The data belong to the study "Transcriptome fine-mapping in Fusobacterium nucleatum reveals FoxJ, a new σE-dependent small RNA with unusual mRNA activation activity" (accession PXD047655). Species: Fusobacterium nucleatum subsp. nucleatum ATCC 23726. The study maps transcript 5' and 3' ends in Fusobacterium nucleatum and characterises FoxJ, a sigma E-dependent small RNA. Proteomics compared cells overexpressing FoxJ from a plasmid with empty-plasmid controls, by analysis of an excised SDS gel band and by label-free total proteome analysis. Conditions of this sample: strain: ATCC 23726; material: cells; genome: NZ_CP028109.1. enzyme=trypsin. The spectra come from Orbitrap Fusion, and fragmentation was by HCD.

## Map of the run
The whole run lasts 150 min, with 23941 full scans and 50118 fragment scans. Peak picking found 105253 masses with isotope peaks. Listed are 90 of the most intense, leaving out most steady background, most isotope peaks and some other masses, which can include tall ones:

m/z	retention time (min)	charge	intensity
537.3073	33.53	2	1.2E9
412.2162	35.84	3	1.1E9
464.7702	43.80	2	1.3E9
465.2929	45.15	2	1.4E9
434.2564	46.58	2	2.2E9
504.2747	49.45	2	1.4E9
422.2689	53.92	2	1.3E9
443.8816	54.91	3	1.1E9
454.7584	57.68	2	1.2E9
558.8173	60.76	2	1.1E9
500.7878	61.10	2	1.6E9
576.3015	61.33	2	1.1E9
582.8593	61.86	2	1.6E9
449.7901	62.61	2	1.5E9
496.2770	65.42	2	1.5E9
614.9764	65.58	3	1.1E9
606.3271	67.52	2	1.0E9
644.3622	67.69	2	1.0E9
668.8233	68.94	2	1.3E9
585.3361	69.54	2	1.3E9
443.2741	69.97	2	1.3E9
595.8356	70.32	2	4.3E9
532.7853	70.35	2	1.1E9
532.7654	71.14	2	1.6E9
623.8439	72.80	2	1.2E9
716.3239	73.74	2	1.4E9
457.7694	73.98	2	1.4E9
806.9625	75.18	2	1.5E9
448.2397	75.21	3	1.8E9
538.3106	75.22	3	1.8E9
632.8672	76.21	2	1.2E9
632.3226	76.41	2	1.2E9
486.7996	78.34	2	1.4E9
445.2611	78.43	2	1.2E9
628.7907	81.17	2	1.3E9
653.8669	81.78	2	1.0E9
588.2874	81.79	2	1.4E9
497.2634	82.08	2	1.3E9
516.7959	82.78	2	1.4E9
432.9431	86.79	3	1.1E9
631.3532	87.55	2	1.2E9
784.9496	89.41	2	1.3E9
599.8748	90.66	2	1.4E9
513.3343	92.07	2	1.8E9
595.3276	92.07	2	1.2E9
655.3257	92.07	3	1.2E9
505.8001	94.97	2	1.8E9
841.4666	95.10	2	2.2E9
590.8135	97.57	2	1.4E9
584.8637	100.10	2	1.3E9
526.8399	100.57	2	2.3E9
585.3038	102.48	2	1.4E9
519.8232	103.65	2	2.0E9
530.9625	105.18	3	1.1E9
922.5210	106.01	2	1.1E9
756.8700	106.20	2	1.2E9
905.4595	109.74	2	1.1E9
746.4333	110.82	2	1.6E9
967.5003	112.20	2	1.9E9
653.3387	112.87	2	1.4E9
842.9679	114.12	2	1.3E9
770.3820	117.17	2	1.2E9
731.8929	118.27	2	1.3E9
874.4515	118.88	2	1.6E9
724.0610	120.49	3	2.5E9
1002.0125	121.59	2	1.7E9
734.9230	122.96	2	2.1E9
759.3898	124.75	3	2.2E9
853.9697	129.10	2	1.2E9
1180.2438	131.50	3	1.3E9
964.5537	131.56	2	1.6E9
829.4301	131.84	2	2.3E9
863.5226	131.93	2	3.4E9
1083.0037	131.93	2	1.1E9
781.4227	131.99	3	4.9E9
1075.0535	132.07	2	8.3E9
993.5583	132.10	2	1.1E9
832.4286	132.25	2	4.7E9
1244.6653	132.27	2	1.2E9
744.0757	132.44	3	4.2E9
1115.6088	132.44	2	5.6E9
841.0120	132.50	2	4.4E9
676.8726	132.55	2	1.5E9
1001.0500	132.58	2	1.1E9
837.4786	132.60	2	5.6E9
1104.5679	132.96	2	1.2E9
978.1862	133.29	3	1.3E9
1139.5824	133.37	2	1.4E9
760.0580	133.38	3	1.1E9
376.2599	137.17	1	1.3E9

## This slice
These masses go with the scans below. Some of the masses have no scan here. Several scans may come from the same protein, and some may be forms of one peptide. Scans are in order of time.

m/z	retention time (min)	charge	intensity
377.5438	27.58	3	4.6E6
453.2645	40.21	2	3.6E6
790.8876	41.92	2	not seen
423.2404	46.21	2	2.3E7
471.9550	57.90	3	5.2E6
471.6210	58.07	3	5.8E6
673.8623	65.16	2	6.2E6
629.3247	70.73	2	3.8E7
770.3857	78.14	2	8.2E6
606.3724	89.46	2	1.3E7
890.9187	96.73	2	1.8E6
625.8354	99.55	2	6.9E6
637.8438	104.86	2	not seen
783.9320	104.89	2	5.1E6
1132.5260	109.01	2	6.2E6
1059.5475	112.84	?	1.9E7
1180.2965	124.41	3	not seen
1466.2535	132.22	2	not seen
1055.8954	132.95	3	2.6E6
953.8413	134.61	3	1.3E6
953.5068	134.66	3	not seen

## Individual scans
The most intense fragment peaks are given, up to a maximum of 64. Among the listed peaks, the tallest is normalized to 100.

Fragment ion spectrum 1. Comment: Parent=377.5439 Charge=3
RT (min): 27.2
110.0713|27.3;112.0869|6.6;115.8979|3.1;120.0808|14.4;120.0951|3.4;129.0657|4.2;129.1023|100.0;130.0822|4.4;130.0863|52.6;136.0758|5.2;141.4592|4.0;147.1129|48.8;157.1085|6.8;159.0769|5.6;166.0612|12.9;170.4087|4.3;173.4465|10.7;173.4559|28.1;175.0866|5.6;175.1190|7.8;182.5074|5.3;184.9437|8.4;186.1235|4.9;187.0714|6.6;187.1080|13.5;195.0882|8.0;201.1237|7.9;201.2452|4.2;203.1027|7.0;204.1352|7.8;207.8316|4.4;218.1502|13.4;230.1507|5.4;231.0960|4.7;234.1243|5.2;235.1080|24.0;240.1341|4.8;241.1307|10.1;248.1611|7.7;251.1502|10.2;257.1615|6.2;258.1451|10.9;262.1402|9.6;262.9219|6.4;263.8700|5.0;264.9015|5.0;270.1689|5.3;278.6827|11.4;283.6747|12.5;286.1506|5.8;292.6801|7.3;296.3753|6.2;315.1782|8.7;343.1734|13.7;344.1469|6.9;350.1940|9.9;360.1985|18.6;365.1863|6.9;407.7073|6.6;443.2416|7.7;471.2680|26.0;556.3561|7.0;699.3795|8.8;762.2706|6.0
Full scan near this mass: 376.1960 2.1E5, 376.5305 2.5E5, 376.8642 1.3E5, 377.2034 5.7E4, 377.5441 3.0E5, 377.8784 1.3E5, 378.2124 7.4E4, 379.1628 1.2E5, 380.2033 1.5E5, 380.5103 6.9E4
Ion assignments: 147.1129 y(1) +K; 218.1502 y(2) +A; 286.1506 b(2) +RE; 343.1734 b(3) +G; 471.2680 b(4) +K; 292.6801 b(5)++ +L; 699.3795 b(6) +D; 350.1940 b(6)++; 407.7073 b(7)++ +D; 129.1023 y(1)-H2O; 130.0863 y(1)-NH3; 201.1237 y(2)-NH3; 283.6747 b(5)-H2O++; 315.1782 a(3); 344.1469 int(LDD); 112.0869 Imm-R-NH3
Possible peptides: {"REGKLDDVAK": 0.99}
Protein: phosphoserine phosphatase (FN0091, Q8RH24)

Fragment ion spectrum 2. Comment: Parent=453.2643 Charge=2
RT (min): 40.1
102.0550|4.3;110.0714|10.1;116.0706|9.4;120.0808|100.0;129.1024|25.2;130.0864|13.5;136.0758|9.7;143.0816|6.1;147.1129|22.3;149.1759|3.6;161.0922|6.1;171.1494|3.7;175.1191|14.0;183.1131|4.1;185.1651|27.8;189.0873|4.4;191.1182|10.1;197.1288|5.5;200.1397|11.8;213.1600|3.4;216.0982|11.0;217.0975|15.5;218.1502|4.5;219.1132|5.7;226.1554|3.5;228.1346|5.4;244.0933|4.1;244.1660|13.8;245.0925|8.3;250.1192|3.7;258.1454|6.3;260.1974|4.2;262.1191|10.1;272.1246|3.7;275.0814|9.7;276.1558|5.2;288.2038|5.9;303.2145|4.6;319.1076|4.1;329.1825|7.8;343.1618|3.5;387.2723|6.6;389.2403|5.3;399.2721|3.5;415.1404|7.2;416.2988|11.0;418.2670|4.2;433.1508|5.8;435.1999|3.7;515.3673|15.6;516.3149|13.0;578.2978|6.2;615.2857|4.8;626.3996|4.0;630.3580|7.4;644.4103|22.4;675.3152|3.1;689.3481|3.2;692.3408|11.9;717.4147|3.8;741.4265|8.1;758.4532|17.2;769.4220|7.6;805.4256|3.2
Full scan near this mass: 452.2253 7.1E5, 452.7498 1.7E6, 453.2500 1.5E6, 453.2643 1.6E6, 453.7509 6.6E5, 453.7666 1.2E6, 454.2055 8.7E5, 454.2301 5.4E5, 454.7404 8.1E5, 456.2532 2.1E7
Ion assignments: 147.1129 y(1) +K; 303.2145 y(2) +R; 416.2988 y(3) +I; 515.3673 y(4) +V; 644.4103 y(5) +E; 758.4532 y(6) +N; 262.1191 b(2) +FN; 129.1024 y(1)-H2O; 130.0864 y(1)-NH3; 399.2721 y(3)-NH3; 626.3996 y(5)-H2O; 741.4265 y(6)-NH3; 245.0925 b(2)-NH3; 343.1618 int(NEV); 102.0550 Imm-E; 120.0808 Imm-F
Possible peptides: {"FNEVIRK": 0.99}
Protein: phosphoserine phosphatase (FN0091, Q8RH24)

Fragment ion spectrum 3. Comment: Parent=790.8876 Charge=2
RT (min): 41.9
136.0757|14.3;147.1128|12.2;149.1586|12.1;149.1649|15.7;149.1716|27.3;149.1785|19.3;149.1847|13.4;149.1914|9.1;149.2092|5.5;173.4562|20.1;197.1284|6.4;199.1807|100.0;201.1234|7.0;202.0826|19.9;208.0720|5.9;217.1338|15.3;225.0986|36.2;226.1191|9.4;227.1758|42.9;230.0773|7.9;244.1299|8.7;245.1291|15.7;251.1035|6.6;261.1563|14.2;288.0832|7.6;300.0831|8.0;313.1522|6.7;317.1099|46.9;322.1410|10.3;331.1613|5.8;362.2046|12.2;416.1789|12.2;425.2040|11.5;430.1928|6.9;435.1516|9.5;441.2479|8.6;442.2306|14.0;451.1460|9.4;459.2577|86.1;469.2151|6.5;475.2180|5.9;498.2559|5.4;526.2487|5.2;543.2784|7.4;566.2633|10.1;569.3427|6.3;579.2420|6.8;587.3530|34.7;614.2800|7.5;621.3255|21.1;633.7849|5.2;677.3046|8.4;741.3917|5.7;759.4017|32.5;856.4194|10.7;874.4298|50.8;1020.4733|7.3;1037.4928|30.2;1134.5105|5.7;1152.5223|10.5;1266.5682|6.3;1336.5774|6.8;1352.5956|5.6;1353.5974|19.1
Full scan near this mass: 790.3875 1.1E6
Ion assignments: none made
Possible peptides: not identified
Several fragments fit a peptide of similar m/z: LLSNDYNGDKPTNK/2 at m/z 789.89, with 147.1128 y(1); 227.1758 b(2); 261.1563 y(2); 362.2046 y(3); 459.2577 y(4); 543.2784 b(5); 587.3530 y(5); 759.4017 y(7)

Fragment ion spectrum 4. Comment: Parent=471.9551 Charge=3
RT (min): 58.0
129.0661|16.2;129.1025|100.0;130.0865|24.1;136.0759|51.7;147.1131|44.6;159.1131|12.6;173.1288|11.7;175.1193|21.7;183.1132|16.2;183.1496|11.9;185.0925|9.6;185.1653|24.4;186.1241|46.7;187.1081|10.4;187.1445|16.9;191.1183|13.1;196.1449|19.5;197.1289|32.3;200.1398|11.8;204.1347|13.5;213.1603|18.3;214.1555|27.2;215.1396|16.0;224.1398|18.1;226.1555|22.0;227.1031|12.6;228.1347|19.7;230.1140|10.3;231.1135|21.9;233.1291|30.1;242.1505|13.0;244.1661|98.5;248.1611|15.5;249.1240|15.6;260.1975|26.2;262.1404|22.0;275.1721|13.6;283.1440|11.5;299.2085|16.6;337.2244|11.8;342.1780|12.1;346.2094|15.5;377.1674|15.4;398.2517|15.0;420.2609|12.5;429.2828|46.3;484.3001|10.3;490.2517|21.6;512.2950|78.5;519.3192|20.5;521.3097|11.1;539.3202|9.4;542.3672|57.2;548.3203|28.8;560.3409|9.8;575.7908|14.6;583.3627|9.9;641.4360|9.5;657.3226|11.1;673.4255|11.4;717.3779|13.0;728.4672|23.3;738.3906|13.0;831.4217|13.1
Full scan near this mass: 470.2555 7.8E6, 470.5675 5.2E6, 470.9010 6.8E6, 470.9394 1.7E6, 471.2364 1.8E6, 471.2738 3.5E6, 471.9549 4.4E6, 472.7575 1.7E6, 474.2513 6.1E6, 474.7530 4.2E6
Ion assignments: 147.1131 y(1) +K; 244.1661 y(2) +P; 429.2828 y(4) +GK; 542.3672 y(5) +I; 641.4360 y(6) +V; 728.4672 y(7) +S; 242.1505 b(2) +QI; 129.1025 y(1)-H2O; 130.0865 y(1)-NH3; 226.1555 y(2)-H2O; 224.1398 b(2)-H2O; 337.2244 b(3)-H2O; 539.3202 b(5)-H2O; 214.1555 a(2); 299.2085 int(IGK)
Possible peptides: {"QIITTQSVIGKPK as its M+1 isotope": 0.99}
Protein: ThiF family protein (HMPREF0397_0601, D5RBL6)

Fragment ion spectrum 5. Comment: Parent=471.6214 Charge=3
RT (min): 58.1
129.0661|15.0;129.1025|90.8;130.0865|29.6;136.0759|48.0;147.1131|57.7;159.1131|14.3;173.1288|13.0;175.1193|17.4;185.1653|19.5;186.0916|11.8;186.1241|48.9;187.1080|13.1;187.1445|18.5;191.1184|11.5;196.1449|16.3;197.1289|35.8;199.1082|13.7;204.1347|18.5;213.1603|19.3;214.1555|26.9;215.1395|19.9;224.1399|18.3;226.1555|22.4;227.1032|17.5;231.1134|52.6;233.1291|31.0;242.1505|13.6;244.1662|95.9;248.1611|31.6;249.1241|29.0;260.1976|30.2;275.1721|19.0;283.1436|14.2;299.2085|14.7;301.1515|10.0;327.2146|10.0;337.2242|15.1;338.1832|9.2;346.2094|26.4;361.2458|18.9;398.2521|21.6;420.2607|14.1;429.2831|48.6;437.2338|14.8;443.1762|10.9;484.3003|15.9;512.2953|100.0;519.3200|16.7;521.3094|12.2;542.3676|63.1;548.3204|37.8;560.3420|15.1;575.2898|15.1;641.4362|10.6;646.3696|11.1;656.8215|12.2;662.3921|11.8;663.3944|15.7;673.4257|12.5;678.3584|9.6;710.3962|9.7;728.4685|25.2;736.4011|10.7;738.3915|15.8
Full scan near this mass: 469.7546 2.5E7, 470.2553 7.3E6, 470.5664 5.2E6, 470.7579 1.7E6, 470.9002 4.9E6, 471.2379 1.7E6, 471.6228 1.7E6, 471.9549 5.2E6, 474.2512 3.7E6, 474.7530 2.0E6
Ion assignments: 147.1131 y(1) +K; 244.1662 y(2) +P; 429.2831 y(4) +GK; 542.3676 y(5) +I; 641.4362 y(6) +V; 728.4685 y(7) +S; 242.1505 b(2) +QI; 129.1025 y(1)-H2O; 130.0865 y(1)-NH3; 226.1555 y(2)-H2O; 224.1399 b(2)-H2O; 337.2242 b(3)-H2O; 214.1555 a(2); 299.2085 int(IGK)
Possible peptides: {"QIITTQSVIGKPK": 0.99}
Protein: ThiF family protein (HMPREF0397_0601, D5RBL6)
Looks chimeric with: RAVANPELTIAAGK/3 at m/z 470.94, with 204.1347 y(2); 275.1721 y(3); 327.2146 b(3); 346.2094 y(4); 398.2521 b(4); 512.2953 b(5); 560.3420 y(6); 673.4257 y(7); 738.3915 b(7)

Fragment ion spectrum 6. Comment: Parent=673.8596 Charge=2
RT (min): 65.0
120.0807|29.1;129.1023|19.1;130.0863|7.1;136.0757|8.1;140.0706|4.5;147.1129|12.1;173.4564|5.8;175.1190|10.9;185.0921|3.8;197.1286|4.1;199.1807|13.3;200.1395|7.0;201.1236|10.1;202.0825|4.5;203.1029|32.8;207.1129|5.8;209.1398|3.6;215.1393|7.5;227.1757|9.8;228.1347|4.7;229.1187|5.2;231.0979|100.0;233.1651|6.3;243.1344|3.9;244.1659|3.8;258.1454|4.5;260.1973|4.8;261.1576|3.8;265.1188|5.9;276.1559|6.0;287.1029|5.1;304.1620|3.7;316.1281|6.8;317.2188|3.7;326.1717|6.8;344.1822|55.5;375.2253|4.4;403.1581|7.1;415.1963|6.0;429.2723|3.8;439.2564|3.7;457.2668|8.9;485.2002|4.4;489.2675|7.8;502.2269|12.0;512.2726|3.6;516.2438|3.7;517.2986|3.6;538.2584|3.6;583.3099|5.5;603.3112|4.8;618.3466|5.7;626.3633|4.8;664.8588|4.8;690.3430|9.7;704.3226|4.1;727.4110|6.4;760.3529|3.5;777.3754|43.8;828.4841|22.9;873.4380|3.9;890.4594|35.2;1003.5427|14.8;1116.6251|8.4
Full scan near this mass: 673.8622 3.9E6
Ion assignments: 147.1129 y(1) +K; 276.1559 y(2) +E; 375.2253 y(3) +V; 489.2675 y(4) +N; 603.3112 y(5) +N; 690.3430 y(6) +S; 777.3754 y(7) +S; 890.4594 y(8) +I; 1003.5427 y(9) +L; 1116.6251 y(10) +L; 231.0979 b(2) +TE; 344.1822 b(3) +L; 457.2668 b(4) +L; 129.1023 y(1)-H2O; 130.0863 y(1)-NH3; 258.1454 y(2)-H2O; 760.3529 y(7)-NH3; 873.4380 y(8)-NH3; 326.1717 b(3)-H2O; 439.2564 b(4)-H2O; 203.1029 a(2); 429.2723 a(4); 664.8588 precursor-H2O++; 199.1807 int(LL-CO); 201.1236 int(IS); 202.0825 int(SN); 215.1393 int(EL-CO); 227.1757 int(LL); 229.1187 int(VE); 243.1344 int(EL); 316.1281 int(SNN); 403.1581 int(SSNN); 415.1963 int(SNNV)
Possible peptides: {"TELLISSNNVEK": 0.99}
Protein: ThiF family protein (HMPREF0397_0601, D5RBL6)
Looks chimeric with: FSNGNPLTAEAVK/2 at m/z 674.35, with 317.2188 y(3); 517.2986 y(5); 618.3466 y(6); 828.4841 y(8)

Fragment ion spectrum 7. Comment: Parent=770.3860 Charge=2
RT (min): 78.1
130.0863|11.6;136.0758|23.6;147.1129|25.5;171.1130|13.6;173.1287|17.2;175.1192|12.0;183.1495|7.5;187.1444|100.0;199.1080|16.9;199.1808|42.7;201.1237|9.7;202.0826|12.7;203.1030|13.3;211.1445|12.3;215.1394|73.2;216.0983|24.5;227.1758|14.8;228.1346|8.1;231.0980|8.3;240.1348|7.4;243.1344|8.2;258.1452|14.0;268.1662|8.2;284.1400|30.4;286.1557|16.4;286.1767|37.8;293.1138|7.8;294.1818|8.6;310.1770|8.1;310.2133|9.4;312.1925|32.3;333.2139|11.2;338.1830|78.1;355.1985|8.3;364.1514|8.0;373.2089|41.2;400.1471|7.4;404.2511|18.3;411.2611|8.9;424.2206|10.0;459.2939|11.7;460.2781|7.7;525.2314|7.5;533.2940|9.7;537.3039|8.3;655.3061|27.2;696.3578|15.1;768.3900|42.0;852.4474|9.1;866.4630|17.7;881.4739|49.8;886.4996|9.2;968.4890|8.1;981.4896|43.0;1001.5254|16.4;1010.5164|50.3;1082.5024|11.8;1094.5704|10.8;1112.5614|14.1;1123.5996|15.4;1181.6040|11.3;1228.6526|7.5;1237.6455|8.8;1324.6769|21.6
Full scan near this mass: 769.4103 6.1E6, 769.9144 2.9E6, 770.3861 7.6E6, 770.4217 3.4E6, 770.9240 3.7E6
Ion assignments: 175.1192 y(1) +R; 338.1830 y(2) +Y; 655.3061 y(5) +TTD; 768.3900 y(6) +I; 881.4739 y(7) +I; 1010.5164 y(8) +E; 1123.5996 y(9) +L; 1237.6455 y(10) +N; 1324.6769 y(11) +S; 216.0983 b(2) +TN; 400.1471 b(4)-NH3; 136.0758 Imm-Y
Possible peptides: {"TNSNLEIITTDYR": 0.99}
Protein: CobW/P47K family protein (HMPREF0397_1388, D5RDV3)
Looks chimeric with: TLAASIDGIYEASVK/2 at m/z 769.41, with 147.1129 y(1); 215.1394 b(2); 286.1767 b(3); 333.2139 y(3); 404.2511 y(4); 533.2940 y(5); 696.3578 y(6); 866.4630 y(8); 981.4896 y(9); 1094.5704 y(10); 1181.6040 y(11)

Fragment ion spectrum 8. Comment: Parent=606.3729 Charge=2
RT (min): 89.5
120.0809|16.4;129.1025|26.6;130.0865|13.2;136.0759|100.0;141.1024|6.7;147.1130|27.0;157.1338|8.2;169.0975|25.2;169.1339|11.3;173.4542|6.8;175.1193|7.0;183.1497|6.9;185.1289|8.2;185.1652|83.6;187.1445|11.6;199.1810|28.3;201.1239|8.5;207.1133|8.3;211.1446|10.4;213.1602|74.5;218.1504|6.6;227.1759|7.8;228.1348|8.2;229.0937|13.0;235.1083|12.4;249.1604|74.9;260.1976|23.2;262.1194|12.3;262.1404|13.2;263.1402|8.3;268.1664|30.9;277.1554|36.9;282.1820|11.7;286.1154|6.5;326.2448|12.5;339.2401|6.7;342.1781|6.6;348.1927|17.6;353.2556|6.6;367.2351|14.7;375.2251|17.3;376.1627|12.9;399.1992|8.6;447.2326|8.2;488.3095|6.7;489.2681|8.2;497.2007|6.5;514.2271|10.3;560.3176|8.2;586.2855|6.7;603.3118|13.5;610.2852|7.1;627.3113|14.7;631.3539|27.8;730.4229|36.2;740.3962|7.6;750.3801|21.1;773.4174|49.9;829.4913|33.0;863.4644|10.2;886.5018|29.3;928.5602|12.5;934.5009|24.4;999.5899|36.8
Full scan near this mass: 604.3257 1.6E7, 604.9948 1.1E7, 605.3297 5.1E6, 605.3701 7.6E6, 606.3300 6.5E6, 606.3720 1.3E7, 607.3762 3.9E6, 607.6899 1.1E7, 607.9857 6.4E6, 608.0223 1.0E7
Ion assignments: 147.1130 y(1) +K; 260.1976 y(2) +I; 375.2251 y(3) +D; 488.3095 y(4) +L; 773.4174 y(7) +GNN; 886.5018 y(8) +I; 999.5899 y(9) +I; 213.1602 b(2) +IV; 326.2448 b(3) +I; 129.1025 y(1)-H2O; 130.0865 y(1)-NH3; 185.1652 a(2); 286.1154 int(GNN); 342.1781 int(NNL); 399.1992 int(IGNN)
Possible peptides: {"IVIIGNNLDIK": 0.99}
Protein: CobW/P47K family protein (HMPREF0397_1388, D5RDV3)
Looks chimeric with: IPAVVVAISGGAR/2 at m/z 605.37, with 175.1193 y(1); 211.1446 b(2); 282.1820 b(3); 447.2326 y(5); 560.3176 y(6); 631.3539 y(7); 730.4229 y(8); 829.4913 y(9); 928.5602 y(10)

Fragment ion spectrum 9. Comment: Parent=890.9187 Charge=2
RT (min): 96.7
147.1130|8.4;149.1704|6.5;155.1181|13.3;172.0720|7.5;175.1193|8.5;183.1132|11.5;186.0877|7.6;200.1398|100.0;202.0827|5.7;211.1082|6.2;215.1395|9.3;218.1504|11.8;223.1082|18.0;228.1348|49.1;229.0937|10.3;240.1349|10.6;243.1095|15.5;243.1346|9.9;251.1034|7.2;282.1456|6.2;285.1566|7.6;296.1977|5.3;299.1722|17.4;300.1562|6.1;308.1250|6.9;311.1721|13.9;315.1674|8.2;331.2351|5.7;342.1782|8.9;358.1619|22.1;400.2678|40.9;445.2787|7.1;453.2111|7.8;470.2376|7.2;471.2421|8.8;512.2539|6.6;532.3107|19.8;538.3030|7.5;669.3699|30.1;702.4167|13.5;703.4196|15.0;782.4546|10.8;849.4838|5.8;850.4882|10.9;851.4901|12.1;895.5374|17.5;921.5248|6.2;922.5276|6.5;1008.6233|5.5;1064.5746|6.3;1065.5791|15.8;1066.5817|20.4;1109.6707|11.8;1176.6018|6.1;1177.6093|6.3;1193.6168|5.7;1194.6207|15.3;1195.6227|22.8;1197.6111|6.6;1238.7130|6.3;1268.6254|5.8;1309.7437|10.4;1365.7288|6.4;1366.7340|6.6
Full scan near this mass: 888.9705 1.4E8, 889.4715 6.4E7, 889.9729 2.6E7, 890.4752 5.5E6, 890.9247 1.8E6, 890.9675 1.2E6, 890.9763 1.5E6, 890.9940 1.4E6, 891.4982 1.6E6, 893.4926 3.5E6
Ion assignments: 147.1130 y(1) +K; 512.2539 y(4) +YAM; 251.1034 b(2) +SY; 308.1250 b(3) +G; 223.1082 a(2)
Possible peptides: {"SYGYNLDVENIYAMK as its M+1 isotope": 0.65, "another sequence or form": 0.35}
Protein: phosphoserine phosphatase (FN0091, Q8RH24), if the peptide is right

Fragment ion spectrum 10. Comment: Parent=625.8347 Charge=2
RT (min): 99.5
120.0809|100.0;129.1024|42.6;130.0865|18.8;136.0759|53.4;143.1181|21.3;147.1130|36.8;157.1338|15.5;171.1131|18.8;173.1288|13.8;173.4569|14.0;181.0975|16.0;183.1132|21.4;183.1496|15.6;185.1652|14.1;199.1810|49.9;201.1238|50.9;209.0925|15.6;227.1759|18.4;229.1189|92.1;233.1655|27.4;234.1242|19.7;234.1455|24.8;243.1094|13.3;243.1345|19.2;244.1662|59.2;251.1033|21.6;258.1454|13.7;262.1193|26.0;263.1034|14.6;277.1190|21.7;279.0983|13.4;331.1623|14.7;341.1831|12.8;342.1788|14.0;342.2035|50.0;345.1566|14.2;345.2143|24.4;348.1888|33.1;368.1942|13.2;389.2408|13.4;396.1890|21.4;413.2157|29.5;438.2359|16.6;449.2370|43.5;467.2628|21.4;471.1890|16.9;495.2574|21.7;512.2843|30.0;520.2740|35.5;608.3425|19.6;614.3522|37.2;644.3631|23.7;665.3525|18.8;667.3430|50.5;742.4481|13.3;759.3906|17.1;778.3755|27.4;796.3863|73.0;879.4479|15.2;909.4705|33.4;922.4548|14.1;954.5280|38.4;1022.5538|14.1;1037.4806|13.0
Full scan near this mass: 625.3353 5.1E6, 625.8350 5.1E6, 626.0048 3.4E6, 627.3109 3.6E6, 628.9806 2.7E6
Ion assignments: 147.1130 y(1) +K; 234.1455 y(2) +S; 348.1888 y(3) +N; 449.2370 y(4) +T; 520.2740 y(5) +A; 667.3430 y(6) +F; 796.3863 y(7) +E; 909.4705 y(8) +I; 1022.5538 y(9) +L; 229.1189 b(2) +LD; 342.2035 b(3) +L; 129.1024 y(1)-H2O; 130.0865 y(1)-NH3; 331.1623 y(3)-NH3; 778.3755 y(7)-H2O; 201.1238 a(2); 199.1810 int(LI-CO); 227.1759 int(LI); 243.1345 int(IE); 277.1190 int(EF); 120.0809 Imm-F
Possible peptides: {"LDLIEFATNSK": 0.99}
Protein: ThiF family protein (HMPREF0397_0601, D5RBL6)

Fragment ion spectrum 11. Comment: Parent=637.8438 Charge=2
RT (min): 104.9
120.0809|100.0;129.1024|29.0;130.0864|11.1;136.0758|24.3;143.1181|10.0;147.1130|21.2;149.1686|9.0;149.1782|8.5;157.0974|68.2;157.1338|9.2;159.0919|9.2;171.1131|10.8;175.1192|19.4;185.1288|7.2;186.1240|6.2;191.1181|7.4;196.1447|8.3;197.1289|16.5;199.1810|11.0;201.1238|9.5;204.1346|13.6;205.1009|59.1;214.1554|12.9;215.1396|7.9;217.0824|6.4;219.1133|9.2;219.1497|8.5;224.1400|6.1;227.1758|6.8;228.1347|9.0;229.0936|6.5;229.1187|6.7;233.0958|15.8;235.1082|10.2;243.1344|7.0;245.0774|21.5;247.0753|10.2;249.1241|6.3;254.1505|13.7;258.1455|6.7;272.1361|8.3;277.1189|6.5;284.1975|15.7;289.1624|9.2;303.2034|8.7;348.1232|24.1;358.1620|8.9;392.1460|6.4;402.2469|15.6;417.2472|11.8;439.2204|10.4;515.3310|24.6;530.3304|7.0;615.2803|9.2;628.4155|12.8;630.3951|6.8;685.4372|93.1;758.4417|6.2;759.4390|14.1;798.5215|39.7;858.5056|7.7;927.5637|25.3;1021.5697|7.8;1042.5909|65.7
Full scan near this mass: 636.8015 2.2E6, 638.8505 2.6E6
Ion assignments: 175.1192 y(1) +R; 289.1624 y(2) +N; 402.2469 y(3) +L; 515.3310 y(4) +L; 628.4155 y(5) +L; 685.4372 y(6) +G; 798.5215 y(7) +L; 927.5637 y(8) +E; 1042.5909 y(9) +D; 233.0958 b(2) +TM; 348.1232 b(3) +D; 272.1361 y(2)-NH3; 205.1009 a(2); 284.1975 int(LGL); 358.1620 int(DEL)
Possible peptides: {"TMDELGLLLNR": 0.99}
Protein: CobW/P47K family protein (HMPREF0397_1388, D5RDV3)
Looks chimeric with: QLFEDILNVGK/2 at m/z 638.35, with 147.1130 y(1); 204.1346 y(2); 303.2034 y(3); 417.2472 y(4); 530.3304 y(5); 758.4417 y(7)

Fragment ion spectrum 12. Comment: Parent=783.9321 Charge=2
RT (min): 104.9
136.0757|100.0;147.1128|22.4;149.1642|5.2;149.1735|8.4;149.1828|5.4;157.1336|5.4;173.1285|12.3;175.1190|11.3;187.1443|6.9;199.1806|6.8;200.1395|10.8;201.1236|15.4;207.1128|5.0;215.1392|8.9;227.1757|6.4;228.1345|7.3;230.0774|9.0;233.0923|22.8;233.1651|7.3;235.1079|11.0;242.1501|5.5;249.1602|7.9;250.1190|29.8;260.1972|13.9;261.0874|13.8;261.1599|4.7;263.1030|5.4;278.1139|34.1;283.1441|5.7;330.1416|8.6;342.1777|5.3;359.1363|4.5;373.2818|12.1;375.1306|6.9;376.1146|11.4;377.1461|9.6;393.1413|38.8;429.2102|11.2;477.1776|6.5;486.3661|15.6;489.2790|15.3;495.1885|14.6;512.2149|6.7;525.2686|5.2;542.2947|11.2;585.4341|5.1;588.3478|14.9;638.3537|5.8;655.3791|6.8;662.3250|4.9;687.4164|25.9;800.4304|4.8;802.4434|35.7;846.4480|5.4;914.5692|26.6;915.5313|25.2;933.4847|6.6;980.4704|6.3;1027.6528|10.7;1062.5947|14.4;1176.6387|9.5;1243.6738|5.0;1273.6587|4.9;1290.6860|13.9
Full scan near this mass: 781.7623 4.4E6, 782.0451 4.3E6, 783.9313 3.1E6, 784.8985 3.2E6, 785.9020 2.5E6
Ion assignments: 147.1128 y(1) +K; 260.1972 y(2) +L; 373.2818 y(3) +L; 486.3661 y(4) +L; 585.4341 y(5) +V; 914.5692 y(8) +SNQ; 1027.6528 y(9) +I; 278.1139 b(2) +YN; 393.1413 b(3) +D; 261.0874 b(2)-NH3; 375.1306 b(3)-H2O; 376.1146 b(3)-NH3; 250.1190 a(2); 173.1285 int(IS-CO); 199.1806 int(LL-CO); 200.1395 int(QV-CO); 201.1236 int(IS); 227.1757 int(LL); 228.1345 int(QV); 230.0774 int(ND); 233.1651 int(FI-CO); 235.1079 int(DF-CO); 261.1599 int(FI); 263.1030 int(DF); 330.1416 int(SNQ); 342.1777 int(NQV); 377.1461 int(NDF); 429.2102 int(SNQV); 136.0757 Imm-Y
Possible peptides: {"YNDFISNQVLLLK": 0.99}
Protein: phosphoserine phosphatase (HMPREF0397_1567, D5RED2)
Looks chimeric with: NYNNFLDVVSLNR/2 at m/z 784.40, with 175.1190 y(1); 489.2790 y(4); 588.3478 y(5); 687.4164 y(6); 802.4434 y(7); 915.5313 y(8); 1062.5947 y(9); 1176.6387 y(10); 1290.6860 y(11)

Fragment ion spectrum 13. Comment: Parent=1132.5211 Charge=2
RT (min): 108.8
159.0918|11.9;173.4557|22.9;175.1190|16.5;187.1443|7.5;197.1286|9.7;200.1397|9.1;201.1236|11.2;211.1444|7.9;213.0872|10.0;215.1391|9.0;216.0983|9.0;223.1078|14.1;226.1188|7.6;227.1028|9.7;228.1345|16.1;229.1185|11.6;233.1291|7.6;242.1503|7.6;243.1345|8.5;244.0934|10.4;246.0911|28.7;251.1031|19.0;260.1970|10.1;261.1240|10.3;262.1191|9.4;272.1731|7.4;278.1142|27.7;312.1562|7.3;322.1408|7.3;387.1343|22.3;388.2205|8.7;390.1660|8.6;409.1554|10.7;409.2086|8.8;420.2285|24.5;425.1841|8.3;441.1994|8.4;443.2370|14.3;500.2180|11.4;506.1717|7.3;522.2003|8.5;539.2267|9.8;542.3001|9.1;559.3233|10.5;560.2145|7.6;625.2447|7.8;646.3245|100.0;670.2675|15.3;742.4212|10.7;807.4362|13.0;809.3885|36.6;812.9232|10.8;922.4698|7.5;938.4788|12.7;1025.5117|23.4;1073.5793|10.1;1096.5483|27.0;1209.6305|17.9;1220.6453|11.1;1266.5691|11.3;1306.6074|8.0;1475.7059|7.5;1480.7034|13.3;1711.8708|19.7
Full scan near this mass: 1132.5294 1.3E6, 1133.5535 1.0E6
Ion assignments: 175.1190 y(1) +R; 272.1731 y(2) +P; 443.2370 y(4) +GN; 542.3001 y(5) +V; 742.4212 y(7) +SL; 1073.5793 y(10) +SML; 1220.6453 y(11) +F; 251.1031 b(2) +SY; 322.1408 b(3) +A; 223.1078 a(2)
Possible peptides: {"SYAYGDTNGDFSMLSLVGNPR": 0.90}
Protein: phosphoserine phosphatase (HMPREF0397_1567, D5RED2)

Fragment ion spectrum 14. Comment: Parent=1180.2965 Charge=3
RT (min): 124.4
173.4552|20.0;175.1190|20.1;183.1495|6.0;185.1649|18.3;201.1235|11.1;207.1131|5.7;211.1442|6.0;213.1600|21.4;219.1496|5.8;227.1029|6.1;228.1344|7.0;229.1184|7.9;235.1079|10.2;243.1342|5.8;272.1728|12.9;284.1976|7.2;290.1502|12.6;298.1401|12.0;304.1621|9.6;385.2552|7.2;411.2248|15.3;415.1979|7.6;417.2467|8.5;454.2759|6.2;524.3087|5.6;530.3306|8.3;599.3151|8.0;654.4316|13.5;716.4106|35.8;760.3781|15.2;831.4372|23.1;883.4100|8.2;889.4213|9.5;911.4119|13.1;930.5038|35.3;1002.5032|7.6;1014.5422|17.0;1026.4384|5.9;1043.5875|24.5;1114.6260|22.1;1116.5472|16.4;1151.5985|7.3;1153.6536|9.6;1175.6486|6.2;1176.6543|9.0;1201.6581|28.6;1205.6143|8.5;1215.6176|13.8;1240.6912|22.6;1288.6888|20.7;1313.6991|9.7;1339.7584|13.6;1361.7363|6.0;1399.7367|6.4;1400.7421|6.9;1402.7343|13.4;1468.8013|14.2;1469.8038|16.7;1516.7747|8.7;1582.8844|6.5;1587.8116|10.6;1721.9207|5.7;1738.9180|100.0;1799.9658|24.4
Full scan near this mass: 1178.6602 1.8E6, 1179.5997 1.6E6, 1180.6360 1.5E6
Ion assignments: none made
Possible peptides: none found

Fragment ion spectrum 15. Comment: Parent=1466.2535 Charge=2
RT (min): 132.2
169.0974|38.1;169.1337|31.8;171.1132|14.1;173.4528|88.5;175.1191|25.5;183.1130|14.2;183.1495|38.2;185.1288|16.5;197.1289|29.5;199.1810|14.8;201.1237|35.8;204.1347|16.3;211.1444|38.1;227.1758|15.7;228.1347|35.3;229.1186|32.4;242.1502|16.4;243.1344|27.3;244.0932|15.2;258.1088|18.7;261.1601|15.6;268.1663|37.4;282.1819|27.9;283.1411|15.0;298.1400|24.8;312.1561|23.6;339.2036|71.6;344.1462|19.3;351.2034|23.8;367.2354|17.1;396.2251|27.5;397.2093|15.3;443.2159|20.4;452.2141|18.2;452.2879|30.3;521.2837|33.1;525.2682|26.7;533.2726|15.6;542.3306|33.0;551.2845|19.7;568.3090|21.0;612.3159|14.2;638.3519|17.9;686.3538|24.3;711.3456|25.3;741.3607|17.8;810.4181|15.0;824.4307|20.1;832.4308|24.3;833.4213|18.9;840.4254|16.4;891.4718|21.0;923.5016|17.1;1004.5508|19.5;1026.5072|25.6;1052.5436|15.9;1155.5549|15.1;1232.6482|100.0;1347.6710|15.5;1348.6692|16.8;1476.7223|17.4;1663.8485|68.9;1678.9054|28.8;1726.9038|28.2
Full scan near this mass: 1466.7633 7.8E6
Ion assignments: none made
Possible peptides: not identified

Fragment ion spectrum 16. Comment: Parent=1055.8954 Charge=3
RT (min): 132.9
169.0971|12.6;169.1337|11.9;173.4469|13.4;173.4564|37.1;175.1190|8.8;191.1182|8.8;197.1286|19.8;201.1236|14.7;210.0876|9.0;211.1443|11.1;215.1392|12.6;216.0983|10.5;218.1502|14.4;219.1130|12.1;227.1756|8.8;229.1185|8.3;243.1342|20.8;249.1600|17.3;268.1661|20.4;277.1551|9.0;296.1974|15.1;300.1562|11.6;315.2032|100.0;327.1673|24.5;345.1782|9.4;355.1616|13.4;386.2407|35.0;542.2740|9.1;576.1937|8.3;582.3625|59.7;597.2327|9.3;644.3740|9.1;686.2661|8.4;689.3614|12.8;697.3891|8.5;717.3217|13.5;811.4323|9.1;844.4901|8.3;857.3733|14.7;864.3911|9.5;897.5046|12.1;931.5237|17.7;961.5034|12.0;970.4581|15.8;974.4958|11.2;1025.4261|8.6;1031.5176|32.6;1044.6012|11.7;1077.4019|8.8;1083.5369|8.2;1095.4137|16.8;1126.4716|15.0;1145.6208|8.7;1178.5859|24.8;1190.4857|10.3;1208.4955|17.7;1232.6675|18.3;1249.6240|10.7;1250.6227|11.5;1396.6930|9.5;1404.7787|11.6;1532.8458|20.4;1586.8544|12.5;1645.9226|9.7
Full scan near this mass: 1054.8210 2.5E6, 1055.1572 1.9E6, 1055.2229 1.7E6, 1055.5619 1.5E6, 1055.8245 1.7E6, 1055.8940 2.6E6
Ion assignments: 175.1190 y(1) +R; 644.3740 y(5); 844.4901 y(7) +SI; 931.5237 y(8) +S; 1044.6012 y(9) +L; 1232.6675 y(11) +GM; 1586.8544 y(15); 277.1551 b(2) +IY; 249.1600 a(2)
Possible peptides: {"IYSEINPEYLIIEPTGVGMLSSIIENIR as its M+2 isotope": 0.85, "another sequence or form": 0.15}
Protein: CobW/P47K family protein (HMPREF0397_1388, D5RDV3)

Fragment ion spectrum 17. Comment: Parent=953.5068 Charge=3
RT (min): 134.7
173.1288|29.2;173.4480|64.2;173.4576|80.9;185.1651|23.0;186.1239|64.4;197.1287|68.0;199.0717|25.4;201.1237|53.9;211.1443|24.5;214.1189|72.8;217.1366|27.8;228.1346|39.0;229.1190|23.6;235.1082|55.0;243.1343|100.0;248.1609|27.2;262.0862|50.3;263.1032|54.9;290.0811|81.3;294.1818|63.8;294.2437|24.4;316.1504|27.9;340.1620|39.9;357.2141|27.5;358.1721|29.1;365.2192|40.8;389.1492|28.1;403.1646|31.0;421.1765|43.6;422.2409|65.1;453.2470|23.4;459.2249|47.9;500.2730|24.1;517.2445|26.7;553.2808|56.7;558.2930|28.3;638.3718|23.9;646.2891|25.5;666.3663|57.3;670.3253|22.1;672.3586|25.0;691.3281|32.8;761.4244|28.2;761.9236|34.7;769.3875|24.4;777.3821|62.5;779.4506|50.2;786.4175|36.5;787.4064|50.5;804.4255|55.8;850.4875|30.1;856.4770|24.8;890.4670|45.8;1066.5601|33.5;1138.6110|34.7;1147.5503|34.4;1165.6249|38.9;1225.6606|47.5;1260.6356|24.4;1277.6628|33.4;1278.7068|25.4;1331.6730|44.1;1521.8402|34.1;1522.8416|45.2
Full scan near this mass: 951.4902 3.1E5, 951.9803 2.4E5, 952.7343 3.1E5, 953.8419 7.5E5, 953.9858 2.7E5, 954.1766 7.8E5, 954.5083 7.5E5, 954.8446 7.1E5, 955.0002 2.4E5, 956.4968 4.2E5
Ion assignments: 421.1765 y(3) +C[Carbamidomethyl]EL; 777.3821 y(6) +KDI; 890.4670 y(7) +I; 214.1189 b(2) +NV; 358.1721 b(4) +GS; 558.2930 b(6) +IS; 804.4255 b(8) +FV; 1225.6606 b(13); 243.1343 y(2)-H2O; 403.1646 y(3)-H2O; 340.1620 b(4)-H2O; 453.2470 b(5)-H2O; 786.4175 b(8)-H2O; 787.4064 b(8)-NH3; 186.1239 a(2); 228.1346 int(VAG); 294.1818 int(VPP); 316.1504 int(SEV); 357.2141 int(IKD); 365.2192 int(PPVA); 389.1492 int(DIC[Carbamidomethyl]); 422.2409 int(PPVAG); 517.2445 int(KDIC[Carbamidomethyl]); 553.2808 int(PPVAGM)
Possible peptides: {"NVGSISFVPPVAGMLLASEVIKDIC[Carbamidomethyl]EL": 0.90}
Protein: ThiF family protein (HMPREF0397_0601, D5RBL6)

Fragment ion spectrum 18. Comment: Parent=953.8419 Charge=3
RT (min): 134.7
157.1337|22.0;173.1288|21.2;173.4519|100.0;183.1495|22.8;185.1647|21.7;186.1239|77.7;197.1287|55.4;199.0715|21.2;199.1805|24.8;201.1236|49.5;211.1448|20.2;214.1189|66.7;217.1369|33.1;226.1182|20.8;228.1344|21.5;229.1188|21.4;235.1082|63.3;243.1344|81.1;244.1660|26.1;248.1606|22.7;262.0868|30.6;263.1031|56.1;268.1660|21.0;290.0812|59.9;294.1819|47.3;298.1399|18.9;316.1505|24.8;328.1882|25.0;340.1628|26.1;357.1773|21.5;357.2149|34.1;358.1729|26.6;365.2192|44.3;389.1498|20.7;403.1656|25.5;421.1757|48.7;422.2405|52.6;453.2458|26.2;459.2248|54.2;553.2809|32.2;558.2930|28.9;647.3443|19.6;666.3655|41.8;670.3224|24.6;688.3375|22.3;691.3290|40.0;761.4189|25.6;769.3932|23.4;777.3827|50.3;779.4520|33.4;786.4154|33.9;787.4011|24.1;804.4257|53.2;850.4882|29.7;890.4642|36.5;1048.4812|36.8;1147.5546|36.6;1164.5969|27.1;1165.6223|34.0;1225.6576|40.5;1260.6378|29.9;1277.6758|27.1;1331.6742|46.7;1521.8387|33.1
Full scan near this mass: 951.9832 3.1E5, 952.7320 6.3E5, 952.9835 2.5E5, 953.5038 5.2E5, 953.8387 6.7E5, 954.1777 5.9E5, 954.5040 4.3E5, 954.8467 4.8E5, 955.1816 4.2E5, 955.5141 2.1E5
Ion assignments: 421.1757 y(3) +C[Carbamidomethyl]EL; 777.3827 y(6) +KDI; 890.4642 y(7) +I; 214.1189 b(2) +NV; 358.1729 b(4) +GS; 558.2930 b(6) +IS; 804.4257 b(8) +FV; 1225.6576 b(13); 243.1344 y(2)-H2O; 403.1656 y(3)-H2O; 340.1628 b(4)-H2O; 453.2458 b(5)-H2O; 688.3375 b(7)-NH3; 786.4154 b(8)-H2O; 787.4011 b(8)-NH3; 186.1239 a(2); 228.1344 int(VAG); 268.1660 int(PVA); 294.1819 int(VPP); 298.1399 int(SEV-H2O); 316.1505 int(SEV); 357.2149 int(IKD); 365.2192 int(PPVA); 389.1498 int(DIC[Carbamidomethyl]); 422.2405 int(PPVAG); 553.2809 int(PPVAGM)
Possible peptides: {"NVGSISFVPPVAGMLLASEVIKDIC[Carbamidomethyl]EL as its M+1 isotope": 0.90}
Protein: ThiF family protein (HMPREF0397_0601, D5RBL6)

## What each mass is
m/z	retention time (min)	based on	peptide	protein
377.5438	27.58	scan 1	REGKLDDVAK	phosphoserine phosphatase (Q8RH24)
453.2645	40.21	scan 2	FNEVIRK	phosphoserine phosphatase (Q8RH24)
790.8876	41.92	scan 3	unknown	-
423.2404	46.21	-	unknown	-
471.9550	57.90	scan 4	QIITTQSVIGKPK as its M+1 isotope	ThiF family protein (D5RBL6)
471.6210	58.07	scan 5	QIITTQSVIGKPK	ThiF family protein (D5RBL6)
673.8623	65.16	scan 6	TELLISSNNVEK	ThiF family protein (D5RBL6)
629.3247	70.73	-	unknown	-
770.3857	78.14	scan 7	TNSNLEIITTDYR	CobW/P47K family protein (D5RDV3)
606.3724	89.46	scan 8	IVIIGNNLDIK	CobW/P47K family protein (D5RDV3)
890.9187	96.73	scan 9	SYGYNLDVENIYAMK as its M+1 isotope (uncertain)	phosphoserine phosphatase (Q8RH24), if the peptide is right
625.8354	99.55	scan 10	LDLIEFATNSK	ThiF family protein (D5RBL6)
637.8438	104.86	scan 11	TMDELGLLLNR	CobW/P47K family protein (D5RDV3)
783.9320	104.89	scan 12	YNDFISNQVLLLK	phosphoserine phosphatase (D5RED2)
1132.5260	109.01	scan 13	SYAYGDTNGDFSMLSLVGNPR	phosphoserine phosphatase (D5RED2)
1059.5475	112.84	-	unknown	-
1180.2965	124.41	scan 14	unknown	-
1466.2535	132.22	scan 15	unknown	-
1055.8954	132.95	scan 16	IYSEINPEYLIIEPTGVGMLSSIIENIR as its M+2 isotope	CobW/P47K family protein (D5RDV3)
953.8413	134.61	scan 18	NVGSISFVPPVAGMLLASEVIKDIC[Carbamidomethyl]EL as its M+1 isotope	ThiF family protein (D5RBL6)
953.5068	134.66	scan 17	NVGSISFVPPVAGMLLASEVIKDIC[Carbamidomethyl]EL	ThiF family protein (D5RBL6)

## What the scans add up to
- Scans 1 and 2: 2 peptides of phosphoserine phosphatase (FN0091, Q8RH24). These scans cover residues 71-77 and 337-346 of its 366 residues. Scan 9 may belong here too.
- Scans 4, 5, 6, 10, 17 and 18: 4 peptides of ThiF family protein (HMPREF0397_0601, D5RBL6). These scans cover residues 6-17, 63-75, 127-137 and 208-234 of its 234 residues.
- Scans 7, 8, 11 and 16: 4 peptides of CobW/P47K family protein (HMPREF0397_1388, D5RDV3). These scans cover residues 76-103, 168-180, 224-234 and 279-289 of its 294 residues.
- Scans 12 and 13: 2 peptides of phosphoserine phosphatase (HMPREF0397_1567, D5RED2). These scans cover residues 80-92 and 183-203 of its 247 residues.